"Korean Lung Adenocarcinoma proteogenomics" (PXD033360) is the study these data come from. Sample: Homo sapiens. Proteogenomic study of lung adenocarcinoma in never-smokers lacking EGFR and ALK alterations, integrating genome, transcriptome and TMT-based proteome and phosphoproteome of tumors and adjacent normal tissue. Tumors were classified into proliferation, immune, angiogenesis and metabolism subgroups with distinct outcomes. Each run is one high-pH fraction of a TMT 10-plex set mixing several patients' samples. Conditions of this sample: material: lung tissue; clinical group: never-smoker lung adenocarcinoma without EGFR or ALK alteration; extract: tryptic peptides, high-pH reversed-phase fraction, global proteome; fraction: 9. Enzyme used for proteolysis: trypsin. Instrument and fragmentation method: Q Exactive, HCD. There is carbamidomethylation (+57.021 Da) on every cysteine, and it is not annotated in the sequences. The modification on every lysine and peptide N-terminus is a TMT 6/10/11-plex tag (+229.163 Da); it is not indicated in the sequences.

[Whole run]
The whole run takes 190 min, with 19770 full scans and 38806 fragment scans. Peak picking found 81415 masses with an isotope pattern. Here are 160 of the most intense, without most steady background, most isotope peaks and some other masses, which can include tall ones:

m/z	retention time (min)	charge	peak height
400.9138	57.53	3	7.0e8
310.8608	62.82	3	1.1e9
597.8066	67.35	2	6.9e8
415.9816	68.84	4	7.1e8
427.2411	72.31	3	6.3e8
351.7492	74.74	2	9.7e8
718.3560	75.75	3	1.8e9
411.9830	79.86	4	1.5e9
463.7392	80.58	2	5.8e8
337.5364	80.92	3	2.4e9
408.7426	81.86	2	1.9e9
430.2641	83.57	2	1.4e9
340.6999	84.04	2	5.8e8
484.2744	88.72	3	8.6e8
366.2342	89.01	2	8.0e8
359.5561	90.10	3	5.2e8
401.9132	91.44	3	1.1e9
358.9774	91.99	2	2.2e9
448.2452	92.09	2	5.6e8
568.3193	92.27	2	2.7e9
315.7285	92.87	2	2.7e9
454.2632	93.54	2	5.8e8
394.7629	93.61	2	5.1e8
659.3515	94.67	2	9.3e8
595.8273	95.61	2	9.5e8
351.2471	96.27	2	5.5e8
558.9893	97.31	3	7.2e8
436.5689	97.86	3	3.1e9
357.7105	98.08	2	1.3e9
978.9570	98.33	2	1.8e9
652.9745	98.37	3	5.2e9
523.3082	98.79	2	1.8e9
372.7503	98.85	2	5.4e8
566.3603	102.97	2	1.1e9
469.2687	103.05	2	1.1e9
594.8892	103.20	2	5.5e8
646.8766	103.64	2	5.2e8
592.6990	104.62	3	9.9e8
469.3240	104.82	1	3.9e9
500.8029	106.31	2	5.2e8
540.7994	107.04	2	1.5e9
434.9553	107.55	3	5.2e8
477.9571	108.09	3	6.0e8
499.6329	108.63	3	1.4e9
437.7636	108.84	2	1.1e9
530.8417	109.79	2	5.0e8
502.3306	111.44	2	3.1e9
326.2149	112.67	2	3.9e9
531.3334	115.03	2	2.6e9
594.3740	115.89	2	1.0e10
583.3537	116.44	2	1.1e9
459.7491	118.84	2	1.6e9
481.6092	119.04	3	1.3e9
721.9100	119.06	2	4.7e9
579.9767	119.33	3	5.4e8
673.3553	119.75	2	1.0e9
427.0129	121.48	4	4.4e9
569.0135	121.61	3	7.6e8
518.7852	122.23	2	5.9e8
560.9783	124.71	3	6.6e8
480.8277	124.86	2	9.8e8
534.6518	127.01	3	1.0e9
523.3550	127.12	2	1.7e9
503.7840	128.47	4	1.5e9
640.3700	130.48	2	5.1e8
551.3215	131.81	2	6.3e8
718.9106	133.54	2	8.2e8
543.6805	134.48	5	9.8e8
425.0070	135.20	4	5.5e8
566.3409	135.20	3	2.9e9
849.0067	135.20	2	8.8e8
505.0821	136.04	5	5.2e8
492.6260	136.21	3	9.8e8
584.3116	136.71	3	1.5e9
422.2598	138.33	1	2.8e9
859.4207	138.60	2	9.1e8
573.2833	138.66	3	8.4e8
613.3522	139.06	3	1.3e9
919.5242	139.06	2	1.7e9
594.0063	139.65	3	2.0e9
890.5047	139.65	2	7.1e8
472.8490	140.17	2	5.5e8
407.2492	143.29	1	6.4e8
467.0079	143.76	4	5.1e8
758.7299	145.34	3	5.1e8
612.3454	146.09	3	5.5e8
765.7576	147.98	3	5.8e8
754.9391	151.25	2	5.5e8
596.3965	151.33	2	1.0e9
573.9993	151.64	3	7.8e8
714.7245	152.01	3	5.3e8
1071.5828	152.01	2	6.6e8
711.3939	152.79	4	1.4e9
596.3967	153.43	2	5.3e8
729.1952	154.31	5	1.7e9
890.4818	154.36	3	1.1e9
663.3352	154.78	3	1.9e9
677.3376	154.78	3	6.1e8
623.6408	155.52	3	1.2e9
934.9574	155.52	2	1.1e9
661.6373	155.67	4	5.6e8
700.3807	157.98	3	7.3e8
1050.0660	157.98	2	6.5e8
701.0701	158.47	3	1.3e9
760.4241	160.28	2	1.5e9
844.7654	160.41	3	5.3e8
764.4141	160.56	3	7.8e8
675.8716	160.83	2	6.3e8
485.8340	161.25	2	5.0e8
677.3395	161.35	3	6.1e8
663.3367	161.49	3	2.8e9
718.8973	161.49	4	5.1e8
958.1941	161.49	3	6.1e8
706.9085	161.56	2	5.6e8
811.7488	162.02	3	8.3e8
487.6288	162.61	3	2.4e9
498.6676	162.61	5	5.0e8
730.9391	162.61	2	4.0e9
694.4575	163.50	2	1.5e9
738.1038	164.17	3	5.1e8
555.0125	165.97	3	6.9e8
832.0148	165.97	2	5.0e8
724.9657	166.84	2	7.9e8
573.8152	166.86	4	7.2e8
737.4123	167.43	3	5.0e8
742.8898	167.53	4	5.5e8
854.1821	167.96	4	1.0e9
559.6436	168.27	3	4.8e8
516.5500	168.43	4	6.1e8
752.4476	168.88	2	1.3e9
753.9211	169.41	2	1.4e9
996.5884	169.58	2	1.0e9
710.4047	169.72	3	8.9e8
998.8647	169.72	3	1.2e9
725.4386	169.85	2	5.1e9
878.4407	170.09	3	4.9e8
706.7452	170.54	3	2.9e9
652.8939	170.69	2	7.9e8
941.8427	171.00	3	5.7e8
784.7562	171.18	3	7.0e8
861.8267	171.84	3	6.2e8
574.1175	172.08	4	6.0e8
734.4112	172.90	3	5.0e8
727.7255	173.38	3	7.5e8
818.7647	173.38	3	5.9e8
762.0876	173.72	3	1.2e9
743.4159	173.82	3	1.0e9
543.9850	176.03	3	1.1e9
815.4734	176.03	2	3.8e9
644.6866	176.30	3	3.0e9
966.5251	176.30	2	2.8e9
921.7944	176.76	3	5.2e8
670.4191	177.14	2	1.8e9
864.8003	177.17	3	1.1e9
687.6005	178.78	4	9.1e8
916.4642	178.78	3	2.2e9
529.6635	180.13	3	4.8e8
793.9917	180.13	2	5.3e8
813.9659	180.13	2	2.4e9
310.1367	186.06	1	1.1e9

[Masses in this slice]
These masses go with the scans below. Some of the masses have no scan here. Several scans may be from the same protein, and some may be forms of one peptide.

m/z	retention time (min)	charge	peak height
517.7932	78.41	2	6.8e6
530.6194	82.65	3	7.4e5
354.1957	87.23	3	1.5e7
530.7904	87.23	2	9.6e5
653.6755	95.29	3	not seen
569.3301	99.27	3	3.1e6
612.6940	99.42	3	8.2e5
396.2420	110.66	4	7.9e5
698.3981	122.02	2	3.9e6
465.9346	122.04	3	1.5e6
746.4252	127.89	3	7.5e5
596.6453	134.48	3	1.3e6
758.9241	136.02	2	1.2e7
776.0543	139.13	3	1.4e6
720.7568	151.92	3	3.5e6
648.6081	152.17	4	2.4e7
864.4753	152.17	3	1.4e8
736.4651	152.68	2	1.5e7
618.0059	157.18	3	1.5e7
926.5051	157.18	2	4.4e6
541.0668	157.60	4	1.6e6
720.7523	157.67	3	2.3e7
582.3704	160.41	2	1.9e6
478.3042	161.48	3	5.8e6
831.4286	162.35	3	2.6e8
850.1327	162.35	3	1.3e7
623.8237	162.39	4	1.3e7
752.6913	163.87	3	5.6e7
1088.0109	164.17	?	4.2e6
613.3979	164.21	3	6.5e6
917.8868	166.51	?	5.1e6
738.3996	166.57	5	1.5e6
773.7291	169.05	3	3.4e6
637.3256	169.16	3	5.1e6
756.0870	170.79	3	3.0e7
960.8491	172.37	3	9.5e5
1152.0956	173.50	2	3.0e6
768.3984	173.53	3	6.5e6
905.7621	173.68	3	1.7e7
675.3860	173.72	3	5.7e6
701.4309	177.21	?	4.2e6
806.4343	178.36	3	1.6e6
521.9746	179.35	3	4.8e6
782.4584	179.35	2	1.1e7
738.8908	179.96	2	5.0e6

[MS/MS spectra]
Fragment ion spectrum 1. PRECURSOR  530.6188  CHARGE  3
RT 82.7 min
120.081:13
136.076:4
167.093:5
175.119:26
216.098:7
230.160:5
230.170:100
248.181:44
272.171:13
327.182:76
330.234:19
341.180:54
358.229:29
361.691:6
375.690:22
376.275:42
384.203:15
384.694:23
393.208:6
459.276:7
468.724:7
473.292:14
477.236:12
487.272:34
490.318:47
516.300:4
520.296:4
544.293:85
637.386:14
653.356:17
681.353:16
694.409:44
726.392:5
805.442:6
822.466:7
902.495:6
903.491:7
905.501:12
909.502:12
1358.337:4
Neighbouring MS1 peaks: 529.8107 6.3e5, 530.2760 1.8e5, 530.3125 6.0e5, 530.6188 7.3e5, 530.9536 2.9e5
Assignments: 120.08 (imm. F), 216.10 (int SQ), 230.17 (intact tag), 330.23 (a1), 341.18 (b4(2+)), 358.23 (b1), 375.69 (b5-18(2+)), 376.28 (y1), 384.69 (b5(2+)), 459.28 (a2), 468.72 (b7-17(2+)), 473.29 (y2-17), 477.24 (b7(2+)), 487.27 (b2), 490.32 (y2), 516.30 (a3), 544.29 (b3), 637.39 (y3), 653.36 (a4), 681.35 (b4), 694.41 (y4), 805.44 (y5-17), 822.47 (y5), 909.50 (y6)
Peptide: QEGHSQGFNK
Confidence in the match: 99%
Other contenders: none found
Source protein: Dehydrodolichyl diphosphate synthase complex subunit DHDDS (DHDDS, Q86SQ9)

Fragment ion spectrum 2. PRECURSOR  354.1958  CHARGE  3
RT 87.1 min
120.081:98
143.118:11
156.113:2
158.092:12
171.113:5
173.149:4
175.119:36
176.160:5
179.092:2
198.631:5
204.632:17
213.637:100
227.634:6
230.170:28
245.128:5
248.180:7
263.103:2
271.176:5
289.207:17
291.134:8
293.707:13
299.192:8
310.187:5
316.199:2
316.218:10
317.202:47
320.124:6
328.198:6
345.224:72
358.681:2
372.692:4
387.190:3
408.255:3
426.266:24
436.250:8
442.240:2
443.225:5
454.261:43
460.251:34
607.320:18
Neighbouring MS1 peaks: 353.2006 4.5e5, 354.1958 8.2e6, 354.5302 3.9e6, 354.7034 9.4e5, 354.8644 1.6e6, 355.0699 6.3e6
Assignments: 120.08 (imm. F), 143.12 (int GI-28), 158.09 (y1-17), 171.11 (int GI), 175.12 (y1), 227.63 (b2(2+)), 230.17 (intact tag), 263.10 (int FD), 271.18 (y2-17), 289.21 (a1), 317.20 (b1), 320.12 (int FDG), 328.20 (y3-17), 345.22 (y3), 358.68 (b4(2+)), 372.69 (y6(2+)), 387.19 (b5(2+)), 426.27 (a2), 436.25 (b2-18), 442.24 (y4-18), 443.23 (y4-17), 454.26 (b2), 460.25 (y4), 607.32 (y5)
Peptide: SHFDGIR
Confidence in the match: 99%
Other contenders: none found
Source protein: Striatin (STRN, O43815)

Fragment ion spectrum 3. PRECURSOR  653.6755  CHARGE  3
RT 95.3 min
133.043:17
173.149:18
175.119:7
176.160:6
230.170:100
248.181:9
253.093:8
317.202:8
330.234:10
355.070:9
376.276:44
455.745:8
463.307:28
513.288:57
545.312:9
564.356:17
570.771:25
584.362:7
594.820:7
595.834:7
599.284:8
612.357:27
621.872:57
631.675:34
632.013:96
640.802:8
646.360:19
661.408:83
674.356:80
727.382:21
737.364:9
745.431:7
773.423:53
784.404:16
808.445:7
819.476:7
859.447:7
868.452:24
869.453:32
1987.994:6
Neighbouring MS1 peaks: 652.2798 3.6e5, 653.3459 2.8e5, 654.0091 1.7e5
Assignments: 230.17 (intact tag), 317.20 (b1), 376.28 (y1), 455.75 (b6(2+)), 463.31 (y2), 545.31 (b3), 564.36 (y3), 570.77 (b8(2+)), 599.28 (b9(2+)), 640.80 (b10-18(2+)), 646.36 (a4), 661.41 (y4), 674.36 (b4), 745.43 (y5-17), 773.42 (b5), 819.48 (y6)
Peptide: SVEEVHDDGTPTSK
Confidence in the match: 99%
Other contenders: none found
Source protein: 26S proteasome non-ATPase regulatory subunit 7 (PSMD7, P51665)

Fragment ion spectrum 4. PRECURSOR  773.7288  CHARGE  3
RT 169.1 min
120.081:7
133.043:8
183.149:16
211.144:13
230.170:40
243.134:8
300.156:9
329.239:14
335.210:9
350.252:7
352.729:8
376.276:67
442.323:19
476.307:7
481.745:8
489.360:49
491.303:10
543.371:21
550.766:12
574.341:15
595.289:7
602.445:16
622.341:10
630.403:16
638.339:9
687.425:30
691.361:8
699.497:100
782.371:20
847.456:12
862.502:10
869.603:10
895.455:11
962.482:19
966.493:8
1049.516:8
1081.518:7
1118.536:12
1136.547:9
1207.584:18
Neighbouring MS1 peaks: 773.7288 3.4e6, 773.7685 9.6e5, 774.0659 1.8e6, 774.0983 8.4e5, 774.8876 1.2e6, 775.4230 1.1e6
Assignments: 120.08 (imm. F), 133.04 (imm. C(cam)), 230.17 (intact tag), 300.16 (int LAD), 376.28 (y1), 491.30 (y2), 574.34 (y3-64), 622.34 (b4), 638.34 (y3), 687.43 (y4-64), 782.37 (b5), 895.46 (b6), 966.49 (b7), 1081.52 (b8)
Peptide: SGTFCLADTCLLLM[Oxidation]DK
Confidence in the match: 99%
Other contenders: none found
Source protein: Tyrosine-protein phosphatase non-receptor type 1 (PTPN1, P18031)

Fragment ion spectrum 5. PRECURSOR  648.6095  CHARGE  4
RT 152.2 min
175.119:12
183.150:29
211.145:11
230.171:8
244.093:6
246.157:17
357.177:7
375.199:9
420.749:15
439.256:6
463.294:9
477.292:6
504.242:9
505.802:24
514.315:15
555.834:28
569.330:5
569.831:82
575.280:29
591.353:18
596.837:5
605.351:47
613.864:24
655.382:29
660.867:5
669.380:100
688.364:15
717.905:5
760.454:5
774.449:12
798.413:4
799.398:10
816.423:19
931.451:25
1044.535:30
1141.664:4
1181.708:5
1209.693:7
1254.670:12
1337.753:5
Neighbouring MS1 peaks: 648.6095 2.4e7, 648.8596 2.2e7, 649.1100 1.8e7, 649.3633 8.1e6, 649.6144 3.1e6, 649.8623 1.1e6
Assignments: 175.12 (y1), 183.15 (int PI-28), 211.15 (int PI), 230.17 (intact tag), 244.09 (int DQ), 246.16 (y2), 357.18 (int IDQ), 375.20 (y3), 420.75 (b6(2+)), 439.26 (int PIID), 477.29 (b7(2+)), 504.24 (y4), 505.80 (b8(2+)), 569.83 (b9(2+)), 575.28 (y5), 596.84 (b10-17(2+)), 605.35 (b10(2+)), 660.87 (b11-17(2+)), 669.38 (b11(2+)), 688.36 (y6), 717.91 (b12(2+)), 774.45 (b13(2+)), 798.41 (y7-18), 799.40 (y7-17), 816.42 (y7), 931.45 (y8), 1044.54 (y9), 1209.69 (b10), 1254.67 (y11), 1337.75 (b11)
Peptide: VGRPSNIGQAQPIIDQLAEEAR
Confidence in the match: 99%
Other contenders: none found
Source protein: Isoform 5 of Poly(U)-binding-splicing factor PUF60 (PUF60, Q9UHX1-5) (or a close relative)

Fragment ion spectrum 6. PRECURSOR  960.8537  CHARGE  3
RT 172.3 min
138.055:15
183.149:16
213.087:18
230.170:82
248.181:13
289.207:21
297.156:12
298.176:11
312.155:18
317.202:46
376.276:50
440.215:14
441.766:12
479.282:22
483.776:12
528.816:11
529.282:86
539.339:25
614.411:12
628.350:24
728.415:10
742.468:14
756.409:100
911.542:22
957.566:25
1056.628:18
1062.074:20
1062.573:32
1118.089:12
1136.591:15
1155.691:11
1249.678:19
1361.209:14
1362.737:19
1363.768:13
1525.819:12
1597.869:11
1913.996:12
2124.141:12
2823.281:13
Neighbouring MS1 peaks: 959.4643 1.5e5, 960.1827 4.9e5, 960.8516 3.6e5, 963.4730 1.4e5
Assignments: 213.09 (int PD), 230.17 (intact tag), 289.21 (a1), 298.18 (int PIS), 312.16 (int PDV), 317.20 (b1), 376.28 (y1), 440.22 (int PDVQ), 529.28 (b3), 628.35 (b4), 728.42 (a5), 756.41 (b5), 1062.07 (y17(2+)), 1062.57 (y17(2+)+i), 1136.59 (y7), 1249.68 (y8), 1525.82 (y10)
Peptide: SPDVQPISASAAYILSEICRDK picked at isotope +2
Confidence in the match: 90%
Other contenders: none found
Source protein: Ras GTPase-activating protein 2 (RASA2, Q15283)

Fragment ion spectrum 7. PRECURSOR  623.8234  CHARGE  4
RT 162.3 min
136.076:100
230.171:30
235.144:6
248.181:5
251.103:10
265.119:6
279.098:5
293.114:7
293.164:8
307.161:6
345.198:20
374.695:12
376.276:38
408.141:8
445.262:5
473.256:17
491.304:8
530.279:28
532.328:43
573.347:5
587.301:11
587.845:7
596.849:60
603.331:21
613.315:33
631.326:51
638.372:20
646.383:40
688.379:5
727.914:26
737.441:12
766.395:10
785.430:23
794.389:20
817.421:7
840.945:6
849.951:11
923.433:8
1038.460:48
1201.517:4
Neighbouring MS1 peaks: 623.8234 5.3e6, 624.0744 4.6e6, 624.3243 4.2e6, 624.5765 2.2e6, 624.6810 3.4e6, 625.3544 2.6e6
Assignments: 136.08 (imm. Y), 230.17 (intact tag), 251.10 (int DY-28), 265.12 (int TY), 279.10 (int DY), 293.11 (int YE), 345.20 (b1), 376.28 (y1), 408.14 (int YED), 445.26 (a2), 473.26 (b2), 491.30 (y2), 530.28 (b3), 532.33 (y7(2+)), 587.85 (y8-18(2+)), 596.85 (y8(2+)), 603.33 (a4), 613.32 (b4-18), 631.33 (b4), 638.37 (y3), 646.38 (y9(2+)), 727.91 (y10(2+)), 737.44 (y4), 766.40 (a5), 785.43 (y11(2+)), 794.39 (b5), 840.95 (y12-18(2+)), 849.95 (y12(2+)), 923.43 (b6), 1038.46 (b7), 1201.52 (b8)
Peptide: DQGTYEDYVEGLRVFDK
Confidence in the match: 99%
Other contenders: none found
Source protein: Myosin light polypeptide 6 (MYL6, P60660)

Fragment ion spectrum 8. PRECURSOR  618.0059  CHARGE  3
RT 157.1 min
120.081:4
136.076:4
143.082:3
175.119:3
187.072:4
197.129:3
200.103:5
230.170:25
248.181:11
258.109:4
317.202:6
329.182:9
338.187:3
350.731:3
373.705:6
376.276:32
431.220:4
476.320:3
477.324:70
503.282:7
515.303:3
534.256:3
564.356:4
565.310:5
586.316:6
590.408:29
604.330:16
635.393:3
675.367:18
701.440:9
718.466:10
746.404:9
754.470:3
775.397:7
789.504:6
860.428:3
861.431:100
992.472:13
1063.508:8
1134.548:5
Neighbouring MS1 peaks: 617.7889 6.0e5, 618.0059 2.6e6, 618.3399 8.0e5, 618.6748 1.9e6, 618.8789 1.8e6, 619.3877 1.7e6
Assignments: 143.08 (int AA), 187.07 (int AD), 200.10 (int AQ), 230.17 (intact tag), 258.11 (int AAD), 317.20 (b1), 350.73 (y4-18(2+)), 376.28 (y1), 477.32 (y2), 503.28 (b2), 586.32 (b3-18), 590.41 (y3), 604.33 (b3), 675.37 (b4), 701.44 (y4-17), 718.47 (y4), 746.40 (b5), 789.50 (y5), 861.43 (b6), 992.47 (b7), 1063.51 (b8), 1134.55 (b9)
Peptide: SWTAADMAAQITK
Confidence in the match: 99%
Other contenders: none found
Source protein: Isoform 2 of HLA class I histocompatibility antigen, A alpha chain (HLA-A, P04439-2) (or a close relative)

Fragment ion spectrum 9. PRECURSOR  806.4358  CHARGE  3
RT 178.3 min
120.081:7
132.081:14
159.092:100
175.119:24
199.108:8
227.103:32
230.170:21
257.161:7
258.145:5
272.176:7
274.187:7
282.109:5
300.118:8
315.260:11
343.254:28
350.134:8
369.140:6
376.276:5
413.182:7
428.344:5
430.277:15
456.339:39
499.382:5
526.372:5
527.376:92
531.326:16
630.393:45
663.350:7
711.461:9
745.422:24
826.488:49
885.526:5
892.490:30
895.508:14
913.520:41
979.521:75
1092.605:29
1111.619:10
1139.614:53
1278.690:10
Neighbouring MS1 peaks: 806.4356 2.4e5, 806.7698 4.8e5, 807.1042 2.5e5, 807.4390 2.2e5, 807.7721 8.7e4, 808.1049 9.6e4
Assignments: 120.08 (imm. F), 159.09 (imm. W), 175.12 (y1), 199.11 (int PE-28), 227.10 (int PE), 230.17 (intact tag), 257.16 (y2-17), 258.15 (int VTG), 274.19 (y2), 282.11 (int PSD-18), 300.12 (int PSD), 315.26 (a1), 343.25 (b1), 350.13 (int SFD), 413.18 (int PEW), 428.34 (a2), 430.28 (y4), 456.34 (b2), 499.38 (a3), 527.38 (b3), 531.33 (y5), 630.39 (y6), 711.46 (b5), 745.42 (y7), 826.49 (b6), 885.53 (a7), 892.49 (y8), 895.51 (b7-18), 913.52 (b7), 979.52 (y9), 1092.61 (y10), 1111.62 (a9), 1139.61 (b9), 1278.69 (y11)
Peptide: LLAPSDSPEWLSFDVTGVVR
Confidence in the match: 99%
Other contenders: none found
Source protein: Transforming growth factor beta-1 proprotein (TGFB1, P01137)

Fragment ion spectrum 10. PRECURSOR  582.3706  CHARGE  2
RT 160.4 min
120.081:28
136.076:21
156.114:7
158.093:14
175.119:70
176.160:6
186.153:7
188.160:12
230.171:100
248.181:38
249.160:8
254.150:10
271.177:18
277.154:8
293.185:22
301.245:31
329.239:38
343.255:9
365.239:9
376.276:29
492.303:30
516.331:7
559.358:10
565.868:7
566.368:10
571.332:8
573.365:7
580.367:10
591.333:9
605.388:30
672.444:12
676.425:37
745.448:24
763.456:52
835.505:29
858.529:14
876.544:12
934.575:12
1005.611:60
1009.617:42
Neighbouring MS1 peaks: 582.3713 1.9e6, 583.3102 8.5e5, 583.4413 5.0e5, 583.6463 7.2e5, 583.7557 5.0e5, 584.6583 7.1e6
Assignments: 136.08 (imm. Y), 158.09 (y1-17), 175.12 (y1), 230.17 (intact tag), 249.16 (int YL-28), 271.18 (y2-17), 277.15 (int YL), 301.25 (a1), 329.24 (b1), 492.30 (b2), 559.36 (y5), 573.37 (prec-18(2+)), 605.39 (b3), 672.44 (y6), 676.43 (b4), 745.45 (b5-18), 763.46 (b5), 835.51 (y7), 858.53 (b6-18), 876.54 (b6)
Peptide: VYLASLIR
Confidence in the match: 99%
Other contenders: none found
Source protein: 26S proteasome non-ATPase regulatory subunit 7 (PSMD7, P51665)

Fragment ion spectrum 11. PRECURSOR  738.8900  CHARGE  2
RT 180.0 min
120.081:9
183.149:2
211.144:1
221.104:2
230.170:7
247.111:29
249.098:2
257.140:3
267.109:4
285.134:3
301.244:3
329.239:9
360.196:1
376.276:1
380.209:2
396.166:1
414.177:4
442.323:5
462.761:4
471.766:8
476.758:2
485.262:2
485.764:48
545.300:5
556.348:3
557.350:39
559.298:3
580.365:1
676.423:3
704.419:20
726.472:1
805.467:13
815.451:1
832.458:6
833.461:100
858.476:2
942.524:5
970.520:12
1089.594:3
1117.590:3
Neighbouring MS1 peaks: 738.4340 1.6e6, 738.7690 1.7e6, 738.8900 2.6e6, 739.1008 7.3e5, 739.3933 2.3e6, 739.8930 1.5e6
Assignments: 120.08 (imm. F), 183.15 (int LP-28), 211.14 (int LP), 230.17 (intact tag), 247.11 (y2), 249.10 (int EH-18), 257.14 (int HF-28), 267.11 (int EH), 285.13 (int HF), 301.24 (a1), 329.24 (b1), 360.20 (y3), 396.17 (int FEH-18), 414.18 (int FEH), 442.32 (b2), 476.76 (b6-18(2+)), 485.76 (b6(2+)), 557.35 (b3), 559.30 (b7(2+)), 676.42 (a4), 704.42 (b4), 805.47 (a5), 815.45 (b5-18), 833.46 (b5), 942.52 (a6), 970.52 (b6), 1089.59 (a7), 1117.59 (b7)
Peptide: VLDFEHFLPM
Confidence in the match: 99%
Other contenders: none found
Source protein: Myosin light polypeptide 6 (MYL6, P60660)

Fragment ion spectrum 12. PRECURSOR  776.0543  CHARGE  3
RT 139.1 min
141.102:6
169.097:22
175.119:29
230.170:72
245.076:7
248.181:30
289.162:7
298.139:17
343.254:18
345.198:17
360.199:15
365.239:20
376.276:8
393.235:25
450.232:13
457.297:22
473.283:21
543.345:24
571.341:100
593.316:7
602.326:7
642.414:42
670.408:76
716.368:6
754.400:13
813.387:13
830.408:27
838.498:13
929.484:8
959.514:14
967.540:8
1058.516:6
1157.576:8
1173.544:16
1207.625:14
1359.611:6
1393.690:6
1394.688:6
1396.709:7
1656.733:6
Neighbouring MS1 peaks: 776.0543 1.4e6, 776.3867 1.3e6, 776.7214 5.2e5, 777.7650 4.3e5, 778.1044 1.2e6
Assignments: 141.10 (int PA-28), 169.10 (int PA), 175.12 (y1), 230.17 (intact tag), 245.08 (int EN[Deamidated]), 289.16 (y2), 298.14 (int PAE), 343.25 (b1), 360.20 (y3), 457.30 (b2), 473.28 (y4), 543.35 (a3), 571.34 (b3), 602.33 (y5), 642.41 (a4), 670.41 (b4), 716.37 (y6), 813.39 (y7-17), 830.41 (y7), 838.50 (b6), 929.48 (y8), 967.54 (b7), 1058.52 (y9), 1173.54 (y10), 1359.61 (y12), 1656.73 (y15)
Peptide: INNVPAEGEN[Deamidated]EVNNELANR
Confidence in the match: 99%
Other contenders: none found
Source protein: CYFIP-related Rac1 interactor B (CYRIB, Q9NUQ9)

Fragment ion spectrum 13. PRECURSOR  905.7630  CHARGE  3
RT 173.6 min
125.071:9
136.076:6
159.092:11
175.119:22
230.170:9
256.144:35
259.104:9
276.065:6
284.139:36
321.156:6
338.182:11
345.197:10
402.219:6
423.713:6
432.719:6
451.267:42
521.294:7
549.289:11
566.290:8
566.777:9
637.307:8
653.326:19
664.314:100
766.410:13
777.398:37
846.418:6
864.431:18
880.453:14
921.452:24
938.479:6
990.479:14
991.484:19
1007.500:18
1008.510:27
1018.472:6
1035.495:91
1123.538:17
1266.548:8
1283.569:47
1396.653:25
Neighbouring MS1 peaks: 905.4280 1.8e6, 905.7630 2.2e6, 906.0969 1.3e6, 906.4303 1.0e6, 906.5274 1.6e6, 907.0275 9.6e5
Assignments: 136.08 (imm. Y), 159.09 (imm. W), 175.12 (y1), 230.17 (intact tag), 256.14 (int PW-28), 259.10 (int SGN), 276.07 (int CD), 284.14 (int PW), 321.16 (y2-17), 338.18 (y2), 345.20 (b1), 402.22 (b2), 451.27 (y3), 521.29 (a3), 549.29 (b3), 566.29 (y4), 653.33 (y5), 664.31 (b4), 766.41 (y6), 777.40 (b5), 846.42 (b6-18), 864.43 (b6), 880.45 (y7), 921.45 (b7), 991.48 (y8-17), 1007.50 (a8), 1008.51 (y8), 1018.47 (b8-17), 1035.50 (b8), 1123.54 (y9), 1266.55 (y10-17), 1283.57 (y10), 1396.65 (y11)
Peptide: DGFDISGNPWICDQNLSDLYR picked at isotope +1
Confidence in the match: 99%
Other contenders: none found
Source protein: Leucine-rich alpha-2-glycoprotein (LRG1, P02750)

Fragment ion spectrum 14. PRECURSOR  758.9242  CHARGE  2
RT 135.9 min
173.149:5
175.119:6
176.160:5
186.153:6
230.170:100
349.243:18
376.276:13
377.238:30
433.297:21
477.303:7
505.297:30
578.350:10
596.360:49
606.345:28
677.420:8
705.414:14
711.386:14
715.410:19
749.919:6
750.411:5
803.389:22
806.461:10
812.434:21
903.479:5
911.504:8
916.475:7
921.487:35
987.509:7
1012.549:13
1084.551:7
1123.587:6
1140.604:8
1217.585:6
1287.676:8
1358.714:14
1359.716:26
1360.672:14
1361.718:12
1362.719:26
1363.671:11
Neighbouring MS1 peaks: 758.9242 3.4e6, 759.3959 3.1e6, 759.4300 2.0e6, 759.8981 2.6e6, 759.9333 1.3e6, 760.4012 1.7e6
Assignments: 230.17 (intact tag), 349.24 (a1), 376.28 (y1), 377.24 (b1), 433.30 (y2), 477.30 (a2), 505.30 (b2), 578.35 (a3), 596.36 (y3), 606.35 (b3), 677.42 (a4), 705.41 (b4), 711.39 (y4), 749.92 (prec-18(2+)), 750.41 (prec-17(2+)), 806.46 (b5), 812.43 (y5), 903.48 (b6-18), 911.50 (y6), 921.49 (b6), 1012.55 (y7), 1084.55 (b7), 1123.59 (y8-17), 1140.60 (y8)
Peptide: FQTVTDYGK
Confidence in the match: 99%
Other contenders: none found
Source protein: Apolipoprotein A-II (APOA2, P02652)

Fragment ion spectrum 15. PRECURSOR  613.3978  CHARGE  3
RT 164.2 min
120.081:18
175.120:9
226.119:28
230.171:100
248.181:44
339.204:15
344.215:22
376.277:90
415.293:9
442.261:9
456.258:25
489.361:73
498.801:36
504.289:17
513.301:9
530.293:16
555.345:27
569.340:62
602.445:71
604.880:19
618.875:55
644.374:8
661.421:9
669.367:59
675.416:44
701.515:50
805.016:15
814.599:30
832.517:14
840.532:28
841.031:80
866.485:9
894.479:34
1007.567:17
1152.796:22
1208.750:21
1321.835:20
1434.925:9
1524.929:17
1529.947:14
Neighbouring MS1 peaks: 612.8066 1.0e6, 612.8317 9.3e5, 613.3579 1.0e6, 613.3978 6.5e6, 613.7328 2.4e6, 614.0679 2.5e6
Assignments: 226.12 (int PQ), 230.17 (intact tag), 339.20 (int PQL), 344.22 (b1), 376.28 (y1), 456.26 (b5(2+)), 489.36 (y2), 504.29 (b6-17(2+)), 530.29 (b2), 569.34 (b7(2+)), 602.45 (y3), 618.88 (b8(2+)), 669.37 (b3-17), 675.42 (b9(2+)), 701.52 (y4), 814.60 (y5), 894.48 (b5-17), 1007.57 (b6-17), 1152.80 (y8)
Peptide: NWRPQLLVLLK
Confidence in the match: 99%
Other contenders: none found
Source protein: Solute carrier family 12 member 6 (SLC12A6, Q9UHW9) (or a close relative)

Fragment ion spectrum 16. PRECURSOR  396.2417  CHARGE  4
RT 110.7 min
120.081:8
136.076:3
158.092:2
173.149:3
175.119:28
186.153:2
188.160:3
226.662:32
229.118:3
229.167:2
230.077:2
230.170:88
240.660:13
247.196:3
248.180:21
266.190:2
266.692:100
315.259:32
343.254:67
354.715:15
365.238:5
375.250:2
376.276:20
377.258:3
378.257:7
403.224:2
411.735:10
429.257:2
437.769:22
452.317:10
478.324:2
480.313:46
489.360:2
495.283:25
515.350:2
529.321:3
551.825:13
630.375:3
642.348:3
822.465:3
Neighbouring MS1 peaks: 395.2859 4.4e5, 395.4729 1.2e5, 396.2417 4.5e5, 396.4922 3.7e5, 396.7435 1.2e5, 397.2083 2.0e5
Assignments: 158.09 (y1-17), 175.12 (y1), 229.12 (int LD), 230.08 (int DN), 230.17 (intact tag), 240.66 (b2(2+)), 266.69 (y2(2+)), 315.26 (a1), 343.25 (b1), 354.72 (b4(2+)), 403.22 (b5-17(2+)), 411.74 (b5(2+)), 429.26 (y5-17(2+)), 437.77 (y5(2+)), 452.32 (a2), 480.31 (b2), 495.28 (y6(2+)), 515.35 (y2-17), 551.83 (y7(2+)), 630.38 (y3-17), 822.47 (b5)
Peptide: IHLDNLDKR
Confidence in the match: 99%
Other contenders: none found
Source protein: Midasin (MDN1, Q9NU22)

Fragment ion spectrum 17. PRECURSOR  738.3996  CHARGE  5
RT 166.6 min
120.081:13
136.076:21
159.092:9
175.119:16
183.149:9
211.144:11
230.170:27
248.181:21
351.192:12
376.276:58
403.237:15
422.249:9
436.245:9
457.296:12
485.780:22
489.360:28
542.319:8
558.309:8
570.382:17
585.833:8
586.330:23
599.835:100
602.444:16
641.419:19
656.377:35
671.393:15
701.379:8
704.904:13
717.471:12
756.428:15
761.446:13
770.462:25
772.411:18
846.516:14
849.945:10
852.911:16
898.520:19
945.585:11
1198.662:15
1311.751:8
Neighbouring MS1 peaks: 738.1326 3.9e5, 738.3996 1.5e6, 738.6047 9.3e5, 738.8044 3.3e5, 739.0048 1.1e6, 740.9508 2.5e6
Assignments: 120.08 (imm. F), 136.08 (imm. Y), 183.15 (int LP-28), 211.14 (int LP), 230.17 (intact tag), 351.19 (b4(2+)), 376.28 (y1), 436.25 (b6(2+)), 485.78 (b7(2+)), 489.36 (y2), 542.32 (b8(2+)), 599.84 (b9(2+)), 602.44 (y3), 656.38 (b10(2+)), 701.38 (b4), 704.90 (b11(2+)), 717.47 (y4), 761.45 (b12(2+)), 846.52 (y5), 849.95 (y12(2+)), 945.59 (y6), 1198.66 (b9), 1311.75 (b10)
Peptide: RAEDGIVLDLPLYPAHPQDFHEVEDLIK
Confidence in the match: 99%
Other contenders: none found
Source protein: Phenazine biosynthesis-like domain-containing protein (PBLD, P30039)

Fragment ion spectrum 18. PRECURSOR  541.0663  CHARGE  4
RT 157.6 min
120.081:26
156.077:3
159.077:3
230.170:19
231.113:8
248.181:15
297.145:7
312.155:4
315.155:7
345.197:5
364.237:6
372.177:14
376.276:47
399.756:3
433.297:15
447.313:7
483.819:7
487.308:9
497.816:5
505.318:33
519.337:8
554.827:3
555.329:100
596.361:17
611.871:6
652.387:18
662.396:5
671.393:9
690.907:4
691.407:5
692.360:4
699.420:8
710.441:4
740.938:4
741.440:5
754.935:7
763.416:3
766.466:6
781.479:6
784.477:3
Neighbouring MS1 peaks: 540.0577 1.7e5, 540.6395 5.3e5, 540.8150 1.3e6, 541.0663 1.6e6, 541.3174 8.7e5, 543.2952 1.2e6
Assignments: 120.08 (imm. F), 159.08 (int TG), 230.17 (intact tag), 312.16 (int PVD), 345.20 (b1), 364.24 (b4(2+)), 376.28 (y1), 399.76 (b5(2+)), 487.31 (y2-18), 497.82 (b7(2+)), 505.32 (y2), 555.33 (b8(2+)), 611.87 (b9(2+)), 652.39 (y3), 662.40 (b10(2+)), 690.91 (b11(2+)), 691.41 (b11(2+)+i), 710.44 (b4-17), 754.94 (b12(2+)), 763.42 (y4-17), 781.48 (b5-17)
Peptide: DILRAPVDITGQFEK picked at isotope +1
Confidence in the match: 99%
Other contenders: none found
Source protein: Cysteine--tRNA ligase, cytoplasmic (CARS1, P49589)

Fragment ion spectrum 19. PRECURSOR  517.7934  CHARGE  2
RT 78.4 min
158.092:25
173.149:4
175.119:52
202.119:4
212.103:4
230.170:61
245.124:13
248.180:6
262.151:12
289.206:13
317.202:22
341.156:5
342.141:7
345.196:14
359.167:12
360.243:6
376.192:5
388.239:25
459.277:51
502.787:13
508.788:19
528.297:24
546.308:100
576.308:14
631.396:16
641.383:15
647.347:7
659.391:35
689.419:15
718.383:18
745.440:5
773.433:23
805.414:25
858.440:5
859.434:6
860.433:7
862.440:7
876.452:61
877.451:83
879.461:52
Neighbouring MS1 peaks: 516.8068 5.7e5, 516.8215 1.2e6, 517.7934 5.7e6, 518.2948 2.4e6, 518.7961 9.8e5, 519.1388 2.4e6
Assignments: 158.09 (y1-17), 175.12 (y1), 230.17 (intact tag), 245.12 (y2-17), 262.15 (y2), 289.21 (a1), 317.20 (b1), 359.17 (y3-17), 360.24 (a2), 376.19 (y3), 388.24 (b2), 459.28 (b3), 508.79 (prec-18(2+)), 528.30 (b4-18), 546.31 (b4), 576.31 (y5), 631.40 (a5), 641.38 (b5-18), 647.35 (y6), 659.39 (b5), 718.38 (y7), 745.44 (a6), 773.43 (b6)
Peptide: SAASLNSR
Confidence in the match: 99%
Other contenders: none found
Source protein: Serine protease 1 (PRSS1, P00760, Bos taurus), a common contaminant

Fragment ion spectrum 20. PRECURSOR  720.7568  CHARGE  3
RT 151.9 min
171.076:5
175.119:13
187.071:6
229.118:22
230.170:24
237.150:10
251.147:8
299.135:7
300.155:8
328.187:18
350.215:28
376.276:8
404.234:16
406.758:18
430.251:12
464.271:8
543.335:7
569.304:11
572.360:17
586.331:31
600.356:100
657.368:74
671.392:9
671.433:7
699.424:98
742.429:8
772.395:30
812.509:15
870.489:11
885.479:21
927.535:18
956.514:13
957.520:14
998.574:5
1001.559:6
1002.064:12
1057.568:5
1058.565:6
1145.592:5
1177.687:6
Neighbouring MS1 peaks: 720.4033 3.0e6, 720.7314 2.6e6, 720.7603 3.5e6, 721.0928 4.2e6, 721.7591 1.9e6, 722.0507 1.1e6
Assignments: 230.17 (intact tag), 376.28 (y1), 430.25 (b2), 543.34 (b3), 671.39 (b4), 742.43 (b5), 870.49 (b6), 1177.69 (y8)
Peptide: AELQAQIAFLQGERK
Confidence in the match: 90%
Other contenders: none found
Source protein: Striatin (STRN, O43815)

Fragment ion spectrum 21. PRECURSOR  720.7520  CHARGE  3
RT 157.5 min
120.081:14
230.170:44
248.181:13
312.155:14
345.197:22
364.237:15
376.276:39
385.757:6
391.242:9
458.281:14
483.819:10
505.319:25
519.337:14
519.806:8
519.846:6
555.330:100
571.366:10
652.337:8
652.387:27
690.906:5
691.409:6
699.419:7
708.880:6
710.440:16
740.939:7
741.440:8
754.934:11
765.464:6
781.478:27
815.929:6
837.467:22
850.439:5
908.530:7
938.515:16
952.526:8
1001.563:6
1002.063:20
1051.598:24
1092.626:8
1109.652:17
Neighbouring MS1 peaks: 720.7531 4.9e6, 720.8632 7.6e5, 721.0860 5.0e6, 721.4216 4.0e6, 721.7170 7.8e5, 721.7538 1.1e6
Assignments: 120.08 (imm. F), 230.17 (intact tag), 312.16 (int PVD), 345.20 (b1), 364.24 (b4(2+)), 376.28 (y1), 391.24 (b5-17(2+)), 458.28 (b2), 505.32 (y2), 555.33 (b8(2+)), 571.37 (b3), 652.39 (y3), 690.91 (b11(2+)), 691.41 (b11(2+)+i), 708.88 (y11-17(2+)), 710.44 (b4-17), 754.93 (b12(2+)), 781.48 (b5-17), 837.47 (y5), 908.53 (y14(2+)), 938.52 (y6), 1051.60 (y7), 1092.63 (b8-17), 1109.65 (b8)
Peptide: DILRAPVDITGQFEK
Confidence in the match: 99%
Other contenders: none found
Source protein: Cysteine--tRNA ligase, cytoplasmic (CARS1, P49589)

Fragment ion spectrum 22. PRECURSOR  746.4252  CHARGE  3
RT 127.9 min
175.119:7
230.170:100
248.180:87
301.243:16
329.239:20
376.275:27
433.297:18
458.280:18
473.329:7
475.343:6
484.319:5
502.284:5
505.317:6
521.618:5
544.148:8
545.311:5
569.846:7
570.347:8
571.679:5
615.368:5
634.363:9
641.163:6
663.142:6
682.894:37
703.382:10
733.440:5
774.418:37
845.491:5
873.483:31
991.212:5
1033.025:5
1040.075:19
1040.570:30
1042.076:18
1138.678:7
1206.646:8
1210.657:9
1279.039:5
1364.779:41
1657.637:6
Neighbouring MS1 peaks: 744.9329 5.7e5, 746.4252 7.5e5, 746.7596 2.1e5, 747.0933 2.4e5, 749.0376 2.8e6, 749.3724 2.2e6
Assignments: 230.17 (intact tag), 301.24 (a1), 329.24 (b1), 376.28 (y1), 458.28 (b2), 505.32 (y2), 545.31 (b3), 569.85 (y5(2+)), 570.35 (y5(2+)+i), 634.36 (y3), 682.89 (y7(2+)), 703.38 (b5), 774.42 (b6), 845.49 (a7), 873.48 (b7), 1138.68 (y5), 1364.78 (y7)
Peptide: VESTGAVPEFKEEK
Confidence in the match: 99%
Other contenders: none found
Source protein: Hydroxysteroid dehydrogenase-like protein 2 (HSDL2, Q6YN16)

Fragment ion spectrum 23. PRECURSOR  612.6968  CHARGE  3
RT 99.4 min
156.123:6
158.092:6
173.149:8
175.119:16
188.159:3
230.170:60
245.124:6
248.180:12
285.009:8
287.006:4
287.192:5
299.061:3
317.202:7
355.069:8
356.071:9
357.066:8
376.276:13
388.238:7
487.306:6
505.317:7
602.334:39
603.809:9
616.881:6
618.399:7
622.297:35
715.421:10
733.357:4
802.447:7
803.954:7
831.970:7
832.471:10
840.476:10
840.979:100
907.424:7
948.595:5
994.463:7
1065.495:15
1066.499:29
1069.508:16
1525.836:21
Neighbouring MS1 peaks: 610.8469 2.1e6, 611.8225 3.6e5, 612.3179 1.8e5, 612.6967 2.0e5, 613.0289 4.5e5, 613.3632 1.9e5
Assignments: 230.17 (intact tag), 287.19 (b1), 376.28 (y1), 487.31 (y2-18), 505.32 (y2), 616.88 (y7(2+)), 618.40 (y3), 733.36 (b5)
Peptide: GSTEEGAKLEK
Confidence in the match: 90%
Other contenders: none found
Source protein: Anthrax toxin receptor 1 (ANTXR1, Q9H6X2)
Likely interfering peptide: SAVDLSCSR (2+), giving 175.12 (y1), 388.24 (b2), 602.33 (b4), 622.30 (y5), 715.42 (b5), 802.45 (b6), 907.42 (y8)

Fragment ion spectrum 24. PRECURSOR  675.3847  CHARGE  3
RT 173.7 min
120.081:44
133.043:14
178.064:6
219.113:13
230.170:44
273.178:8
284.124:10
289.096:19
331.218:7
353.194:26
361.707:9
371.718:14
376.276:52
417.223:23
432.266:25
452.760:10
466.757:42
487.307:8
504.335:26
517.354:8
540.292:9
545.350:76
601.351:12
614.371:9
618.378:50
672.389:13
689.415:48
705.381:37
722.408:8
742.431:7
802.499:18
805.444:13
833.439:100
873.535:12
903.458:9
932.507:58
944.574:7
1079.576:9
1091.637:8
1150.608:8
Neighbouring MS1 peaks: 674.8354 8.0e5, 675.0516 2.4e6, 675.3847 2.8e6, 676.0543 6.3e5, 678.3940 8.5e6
Assignments: 120.08 (imm. F), 133.04 (imm. C(cam)), 219.11 (int FA), 230.17 (intact tag), 289.10 (int CQ), 331.22 (b1), 376.28 (y1), 432.27 (b2), 487.31 (y2-17), 504.34 (y2), 517.35 (a3), 545.35 (b3), 601.35 (y3-17), 618.38 (y3), 672.39 (y4-17), 689.42 (y4), 705.38 (b4), 802.50 (y5), 805.44 (a5), 833.44 (b5), 873.54 (y6), 932.51 (b6), 944.57 (y7), 1079.58 (b7), 1091.64 (y8), 1150.61 (b8)
Peptide: TTICQVFAALANQK picked at isotope +1
Confidence in the match: 99%
Other contenders: none found
Source protein: Midasin (MDN1, Q9NU22)

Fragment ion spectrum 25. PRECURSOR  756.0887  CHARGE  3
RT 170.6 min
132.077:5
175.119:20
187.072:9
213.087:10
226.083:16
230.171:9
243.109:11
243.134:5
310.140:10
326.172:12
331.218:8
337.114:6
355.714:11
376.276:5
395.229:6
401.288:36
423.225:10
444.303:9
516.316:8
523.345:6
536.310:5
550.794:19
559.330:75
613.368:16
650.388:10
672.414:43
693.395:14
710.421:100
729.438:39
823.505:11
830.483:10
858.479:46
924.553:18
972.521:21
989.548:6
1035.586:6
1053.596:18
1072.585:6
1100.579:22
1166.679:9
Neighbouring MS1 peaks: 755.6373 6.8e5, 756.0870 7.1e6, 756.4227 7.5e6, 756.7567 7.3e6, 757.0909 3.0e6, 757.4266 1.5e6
Assignments: 175.12 (y1), 187.07 (int GE), 213.09 (int PD), 230.17 (intact tag), 243.11 (int NQ), 243.13 (int LE), 310.14 (int PPD), 326.17 (int PDL), 331.22 (b1), 355.71 (y6(2+)), 401.29 (y3), 423.23 (int LPPD), 444.30 (b2), 516.32 (y4), 536.31 (int PPDLL), 559.33 (b3), 613.37 (y5), 672.41 (b4), 693.40 (y6-17), 710.42 (y6), 729.44 (b5), 823.51 (y7), 830.48 (a6), 858.48 (b6), 924.55 (y8), 972.52 (b7), 1035.59 (y9-18), 1053.60 (y9), 1072.59 (a8), 1100.58 (b8), 1166.68 (y10)
Peptide: TLDLGENQLETLPPDLLR
Confidence in the match: 99%
Other contenders: none found
Source protein: Leucine-rich alpha-2-glycoprotein (LRG1, P02750)

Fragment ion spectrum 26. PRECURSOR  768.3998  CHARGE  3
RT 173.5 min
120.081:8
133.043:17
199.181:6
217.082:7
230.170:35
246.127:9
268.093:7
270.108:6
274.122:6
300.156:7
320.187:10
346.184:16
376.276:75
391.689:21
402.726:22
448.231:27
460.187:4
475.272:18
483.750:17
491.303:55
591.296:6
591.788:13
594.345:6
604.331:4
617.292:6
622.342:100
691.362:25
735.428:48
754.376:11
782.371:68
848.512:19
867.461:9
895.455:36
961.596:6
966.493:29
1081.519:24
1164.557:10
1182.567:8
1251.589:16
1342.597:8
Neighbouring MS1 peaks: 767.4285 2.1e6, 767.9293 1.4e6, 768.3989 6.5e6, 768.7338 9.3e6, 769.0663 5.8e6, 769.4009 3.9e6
Against scan 4, the neutral mass is about 15.99 Da lighter. The peaks in common include scan 4's b4, b5, b6, b7, b8, y1 and y2.
Assignments: 120.08 (imm. F), 133.04 (imm. C(cam)), 217.08 (int DT), 230.17 (intact tag), 246.13 (int CL-28), 274.12 (int CL), 300.16 (int LAD), 376.28 (y1), 460.19 (int CLAD), 475.27 (b3), 491.30 (y2), 594.35 (a4), 604.33 (b4-18), 622.34 (b4), 735.43 (y4), 754.38 (a5), 782.37 (b5), 848.51 (y5), 867.46 (a6), 895.46 (b6), 961.60 (y6), 966.49 (b7), 1081.52 (b8), 1164.56 (b9-18), 1182.57 (b9), 1342.60 (b10)
Peptide: SGTFCLADTCLLLMDK
Confidence in the match: 99%
Other contenders: none found
Source protein: Tyrosine-protein phosphatase non-receptor type 1 (PTPN1, P18031)

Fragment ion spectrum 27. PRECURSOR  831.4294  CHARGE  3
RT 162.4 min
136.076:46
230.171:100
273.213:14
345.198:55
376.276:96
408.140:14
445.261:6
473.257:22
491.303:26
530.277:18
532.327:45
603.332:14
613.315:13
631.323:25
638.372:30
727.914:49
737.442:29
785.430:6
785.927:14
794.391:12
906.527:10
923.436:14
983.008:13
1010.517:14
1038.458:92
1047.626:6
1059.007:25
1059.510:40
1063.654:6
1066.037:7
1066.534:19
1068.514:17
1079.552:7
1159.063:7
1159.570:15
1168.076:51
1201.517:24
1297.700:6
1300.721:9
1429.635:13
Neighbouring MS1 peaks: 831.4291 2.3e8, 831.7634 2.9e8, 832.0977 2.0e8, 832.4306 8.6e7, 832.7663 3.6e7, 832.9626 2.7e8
The same neutral mass as scan 7, at another charge and at about the same time. Recurring here: scan 7's b8, y1, y2, y3, y4, y7(2+), y10(2+) and y11(2+).
Assignments: 136.08 (imm. Y), 230.17 (intact tag), 345.20 (b1), 376.28 (y1), 408.14 (int YED), 445.26 (a2), 473.26 (b2), 491.30 (y2), 530.28 (b3), 532.33 (y7(2+)), 603.33 (a4), 613.32 (b4-18), 631.32 (b4), 638.37 (y3), 727.91 (y10(2+)), 737.44 (y4), 785.43 (y11(2+)), 794.39 (b5), 923.44 (b6), 1010.52 (y15(2+)), 1038.46 (b7), 1059.01 (b16(2+)), 1059.51 (b16(2+)+i), 1063.65 (y7), 1066.04 (y16-17(2+)), 1201.52 (b8), 1429.64 (b10)
Peptide: DQGTYEDYVEGLRVFDK
Confidence in the match: 99%
Other contenders: none found
Source protein: Myosin light polypeptide 6 (MYL6, P60660)

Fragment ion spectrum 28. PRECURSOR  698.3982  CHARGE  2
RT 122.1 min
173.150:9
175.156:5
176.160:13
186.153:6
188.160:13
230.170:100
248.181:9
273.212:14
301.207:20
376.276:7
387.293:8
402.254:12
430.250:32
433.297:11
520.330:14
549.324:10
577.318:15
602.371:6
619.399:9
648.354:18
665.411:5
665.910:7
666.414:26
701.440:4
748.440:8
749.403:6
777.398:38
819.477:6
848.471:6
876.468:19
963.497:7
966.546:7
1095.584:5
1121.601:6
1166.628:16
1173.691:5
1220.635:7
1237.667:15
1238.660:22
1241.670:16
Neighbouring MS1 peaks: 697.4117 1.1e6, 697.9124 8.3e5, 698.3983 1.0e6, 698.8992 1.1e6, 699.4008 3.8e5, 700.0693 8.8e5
Assignments: 230.17 (intact tag), 376.28 (y1), 433.30 (y2), 520.33 (y3), 602.37 (y4-17), 619.40 (y4), 648.35 (b4), 748.44 (y5), 749.40 (a5), 777.40 (b5), 848.47 (a6), 876.47 (b6), 963.50 (b7)
Peptide: SMTVEVSGK
Confidence in the match: 99%
Other contenders: none found
Source protein: Isoform 4 of Pregnancy-specific beta-1-glycoprotein 1 (PSG1, P11464-4)

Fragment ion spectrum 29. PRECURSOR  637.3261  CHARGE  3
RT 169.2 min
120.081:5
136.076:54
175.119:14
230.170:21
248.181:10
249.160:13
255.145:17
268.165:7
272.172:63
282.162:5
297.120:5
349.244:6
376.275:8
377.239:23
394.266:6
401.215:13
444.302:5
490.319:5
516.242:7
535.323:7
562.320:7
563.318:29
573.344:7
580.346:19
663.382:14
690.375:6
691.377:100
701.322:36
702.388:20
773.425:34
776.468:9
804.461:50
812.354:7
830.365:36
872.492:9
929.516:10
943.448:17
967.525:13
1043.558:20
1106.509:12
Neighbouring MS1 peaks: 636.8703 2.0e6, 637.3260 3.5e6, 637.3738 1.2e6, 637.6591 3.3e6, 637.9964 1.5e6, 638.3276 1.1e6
Assignments: 120.08 (imm. F), 136.08 (imm. Y), 175.12 (y1), 230.17 (intact tag), 255.15 (y2-17), 272.17 (y2), 349.24 (a1), 377.24 (b1), 401.22 (y3), 516.24 (y4), 535.32 (a2), 563.32 (b2), 663.38 (a3), 691.38 (b3), 701.32 (y6), 776.47 (a4), 804.46 (b4), 812.35 (y7-18), 830.37 (y7), 943.45 (y8), 967.53 (b5), 1106.51 (y9)
Peptide: FWQIYIEGQDEPR
Confidence in the match: 99%
Other contenders: none found
Source protein: Enhancer of mRNA-decapping protein 4 (EDC4, Q6P2E9)

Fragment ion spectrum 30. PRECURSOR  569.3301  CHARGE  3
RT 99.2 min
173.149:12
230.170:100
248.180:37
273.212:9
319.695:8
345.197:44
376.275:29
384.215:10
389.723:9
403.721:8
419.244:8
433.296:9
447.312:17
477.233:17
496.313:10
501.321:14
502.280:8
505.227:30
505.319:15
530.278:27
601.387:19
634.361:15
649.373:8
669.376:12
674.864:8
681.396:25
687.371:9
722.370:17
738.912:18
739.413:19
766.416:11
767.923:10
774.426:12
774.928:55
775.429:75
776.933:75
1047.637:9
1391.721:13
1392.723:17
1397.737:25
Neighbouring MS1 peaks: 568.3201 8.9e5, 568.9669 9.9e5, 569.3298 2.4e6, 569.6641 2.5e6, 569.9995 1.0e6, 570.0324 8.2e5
Assignments: 230.17 (intact tag), 345.20 (b1), 376.28 (y1), 477.23 (a2), 496.31 (y4(2+)), 505.23 (b2), 505.32 (y2), 601.39 (y6(2+)), 634.36 (y3), 681.40 (y7(2+))
Peptide: DCPIKEEK
Confidence in the match: 99%
Other contenders: none found
Source protein: Tyrosine-protein phosphatase non-receptor type 1 (PTPN1, P18031)

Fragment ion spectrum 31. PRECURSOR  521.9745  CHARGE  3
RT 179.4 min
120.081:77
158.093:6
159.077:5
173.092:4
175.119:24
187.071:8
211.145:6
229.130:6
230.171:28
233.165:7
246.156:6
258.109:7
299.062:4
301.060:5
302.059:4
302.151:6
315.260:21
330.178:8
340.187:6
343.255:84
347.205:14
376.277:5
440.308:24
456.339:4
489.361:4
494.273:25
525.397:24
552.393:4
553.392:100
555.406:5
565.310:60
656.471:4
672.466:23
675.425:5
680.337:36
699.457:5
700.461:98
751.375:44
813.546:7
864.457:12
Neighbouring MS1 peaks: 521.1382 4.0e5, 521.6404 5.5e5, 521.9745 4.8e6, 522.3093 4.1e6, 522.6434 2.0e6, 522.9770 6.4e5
Assignments: 120.08 (imm. F), 158.09 (y1-17), 159.08 (int AD-28), 173.09 (int TA), 175.12 (y1), 187.07 (int AD), 211.15 (int PI), 229.13 (y2-17), 230.17 (intact tag), 246.16 (y2), 258.11 (int ADA), 315.26 (a1), 330.18 (y3-17), 343.26 (b1), 347.21 (y3), 440.31 (b2), 494.27 (y4), 525.40 (a3), 553.39 (b3), 565.31 (y5), 672.47 (a4), 680.34 (y6), 700.46 (b4), 751.38 (y7), 813.55 (b5), 864.46 (y8)
Peptide: LPIFIADAFTAR
Confidence in the match: 99%
Other contenders: none found
Source protein: Phenazine biosynthesis-like domain-containing protein (PBLD, P30039)

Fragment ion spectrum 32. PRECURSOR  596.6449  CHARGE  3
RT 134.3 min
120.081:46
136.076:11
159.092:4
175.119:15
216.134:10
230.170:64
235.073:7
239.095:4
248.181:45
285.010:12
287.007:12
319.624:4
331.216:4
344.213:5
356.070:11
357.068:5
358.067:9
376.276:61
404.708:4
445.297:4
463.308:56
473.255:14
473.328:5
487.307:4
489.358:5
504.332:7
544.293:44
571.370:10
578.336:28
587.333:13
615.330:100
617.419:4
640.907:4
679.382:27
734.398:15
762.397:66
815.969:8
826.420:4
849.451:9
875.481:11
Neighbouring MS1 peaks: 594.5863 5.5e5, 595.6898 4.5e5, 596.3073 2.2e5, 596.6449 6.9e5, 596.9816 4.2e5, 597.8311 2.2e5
Assignments: 120.08 (imm. F), 230.17 (intact tag), 235.07 (int SM[Oxidation]), 344.21 (b1), 376.28 (y1), 404.71 (y5-18(2+)), 445.30 (y2-18), 463.31 (y2), 473.26 (b2), 544.29 (b3), 578.34 (y3), 587.33 (a4), 615.33 (b4), 679.38 (y4), 762.40 (b5), 826.42 (y5), 849.45 (y6-64), 875.48 (b6)
Peptide: NEAAFLSM[Oxidation]TDSK
Confidence in the match: 99%
Other contenders: none found
Source protein: Pulmonary surfactant-associated protein D (SFTPD, P35247)

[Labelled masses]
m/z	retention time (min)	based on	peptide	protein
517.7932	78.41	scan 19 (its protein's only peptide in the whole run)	SAASLNSR	PRSS1 of Bos taurus, a contaminant (rests on one peptide)
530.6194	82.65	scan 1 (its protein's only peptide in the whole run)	QEGHSQGFNK	DHDDS (rests on one peptide)
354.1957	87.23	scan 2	SHFDGIR	STRN
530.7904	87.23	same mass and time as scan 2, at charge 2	SHFDGIR	STRN
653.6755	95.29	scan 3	SVEEVHDDGTPTSK	PSMD7
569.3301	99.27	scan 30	DCPIKEEK	PTPN1
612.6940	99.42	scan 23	GSTEEGAKLEK	ANTXR1
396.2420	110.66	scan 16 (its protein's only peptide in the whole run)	IHLDNLDKR	MDN1 (rests on one peptide)
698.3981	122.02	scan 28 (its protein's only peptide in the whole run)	SMTVEVSGK	PSG1 (rests on one peptide)
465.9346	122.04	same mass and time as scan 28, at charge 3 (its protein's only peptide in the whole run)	SMTVEVSGK	PSG1 (rests on one peptide)
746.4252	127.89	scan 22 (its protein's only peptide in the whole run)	VESTGAVPEFKEEK	HSDL2 (rests on one peptide)
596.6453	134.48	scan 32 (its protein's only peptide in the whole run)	NEAAFLSM[Oxidation]TDSK	SFTPD (rests on one peptide)
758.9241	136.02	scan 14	FQTVTDYGK	APOA2
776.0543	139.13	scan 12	INNVPAEGEN[Deamidated]EVNNELANR	CYRIB
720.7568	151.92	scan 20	AELQAQIAFLQGERK	STRN
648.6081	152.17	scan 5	VGRPSNIGQAQPIIDQLAEEAR	PUF60 (or a close relative)
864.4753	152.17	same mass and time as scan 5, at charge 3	VGRPSNIGQAQPIIDQLAEEAR	PUF60 (or a close relative)
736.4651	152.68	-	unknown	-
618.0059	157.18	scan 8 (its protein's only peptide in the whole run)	SWTAADMAAQITK	HLA-A (or a close relative) (rests on one peptide)
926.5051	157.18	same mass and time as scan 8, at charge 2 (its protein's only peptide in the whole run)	SWTAADMAAQITK	HLA-A (or a close relative) (rests on one peptide)
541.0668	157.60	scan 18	DILRAPVDITGQFEK picked at isotope +1	CARS1
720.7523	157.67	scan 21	DILRAPVDITGQFEK	CARS1
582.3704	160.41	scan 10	VYLASLIR	PSMD7
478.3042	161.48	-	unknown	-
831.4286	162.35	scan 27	DQGTYEDYVEGLRVFDK	MYL6
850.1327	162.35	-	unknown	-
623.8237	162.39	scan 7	DQGTYEDYVEGLRVFDK	MYL6
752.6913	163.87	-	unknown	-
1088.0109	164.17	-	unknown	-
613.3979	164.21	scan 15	NWRPQLLVLLK	SLC12A6 (or a close relative)
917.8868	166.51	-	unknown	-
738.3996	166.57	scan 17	RAEDGIVLDLPLYPAHPQDFHEVEDLIK	PBLD
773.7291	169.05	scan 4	SGTFCLADTCLLLM[Oxidation]DK	PTPN1
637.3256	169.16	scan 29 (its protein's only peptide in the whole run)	FWQIYIEGQDEPR	EDC4 (rests on one peptide)
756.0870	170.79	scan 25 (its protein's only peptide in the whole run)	TLDLGENQLETLPPDLLR	LRG1 (rests on one peptide)
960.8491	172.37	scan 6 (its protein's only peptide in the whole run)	SPDVQPISASAAYILSEICRDK picked at isotope +2	RASA2 (rests on one peptide)
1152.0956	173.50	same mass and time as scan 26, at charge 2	SGTFCLADTCLLLMDK	PTPN1
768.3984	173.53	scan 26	SGTFCLADTCLLLMDK	PTPN1
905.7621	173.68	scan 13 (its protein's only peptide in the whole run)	DGFDISGNPWICDQNLSDLYR picked at isotope +1	LRG1 (rests on one peptide)
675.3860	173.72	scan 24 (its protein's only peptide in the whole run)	TTICQVFAALANQK picked at isotope +1	MDN1 (rests on one peptide)
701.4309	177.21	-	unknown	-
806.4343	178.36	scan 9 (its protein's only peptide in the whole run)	LLAPSDSPEWLSFDVTGVVR	TGFB1 (rests on one peptide)
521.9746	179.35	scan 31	LPIFIADAFTAR	PBLD
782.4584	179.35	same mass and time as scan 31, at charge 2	LPIFIADAFTAR	PBLD
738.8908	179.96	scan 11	VLDFEHFLPM	MYL6

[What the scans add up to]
- Scans 2 and 20: 2 peptides of Striatin (STRN, O43815). These scans cover residues 75-89 and 461-467 of its 780 residues.
- Scans 3 and 10: 2 peptides of 26S proteasome non-ATPase regulatory subunit 7 (PSMD7, P51665). These scans cover residues 140-153 and 260-267 of its 324 residues.
- Scans 4, 26 and 30: 2 peptides of Tyrosine-protein phosphatase non-receptor type 1 (PTPN1, P18031). These scans cover residues 222-237 and 343-350 of its 435 residues.
- Scans 7, 11 and 27: 2 peptides of Myosin light polypeptide 6 (MYL6, P60660). These scans cover residues 64-73 and 82-98 of its 151 residues.
- Scans 13 and 25: 2 peptides of Leucine-rich alpha-2-glycoprotein (LRG1, P02750). These scans cover residues 192-209 and 292-312 of its 347 residues.
- Scans 16 and 24: 2 peptides of Midasin (MDN1, Q9NU22). These scans cover residues 471-479 and 1397-1410 of its 5596 residues.
- Scans 17 and 31: 2 peptides of Phenazine biosynthesis-like domain-containing protein (PBLD, P30039). These scans cover residues 3-14 and 114-141 of its 288 residues.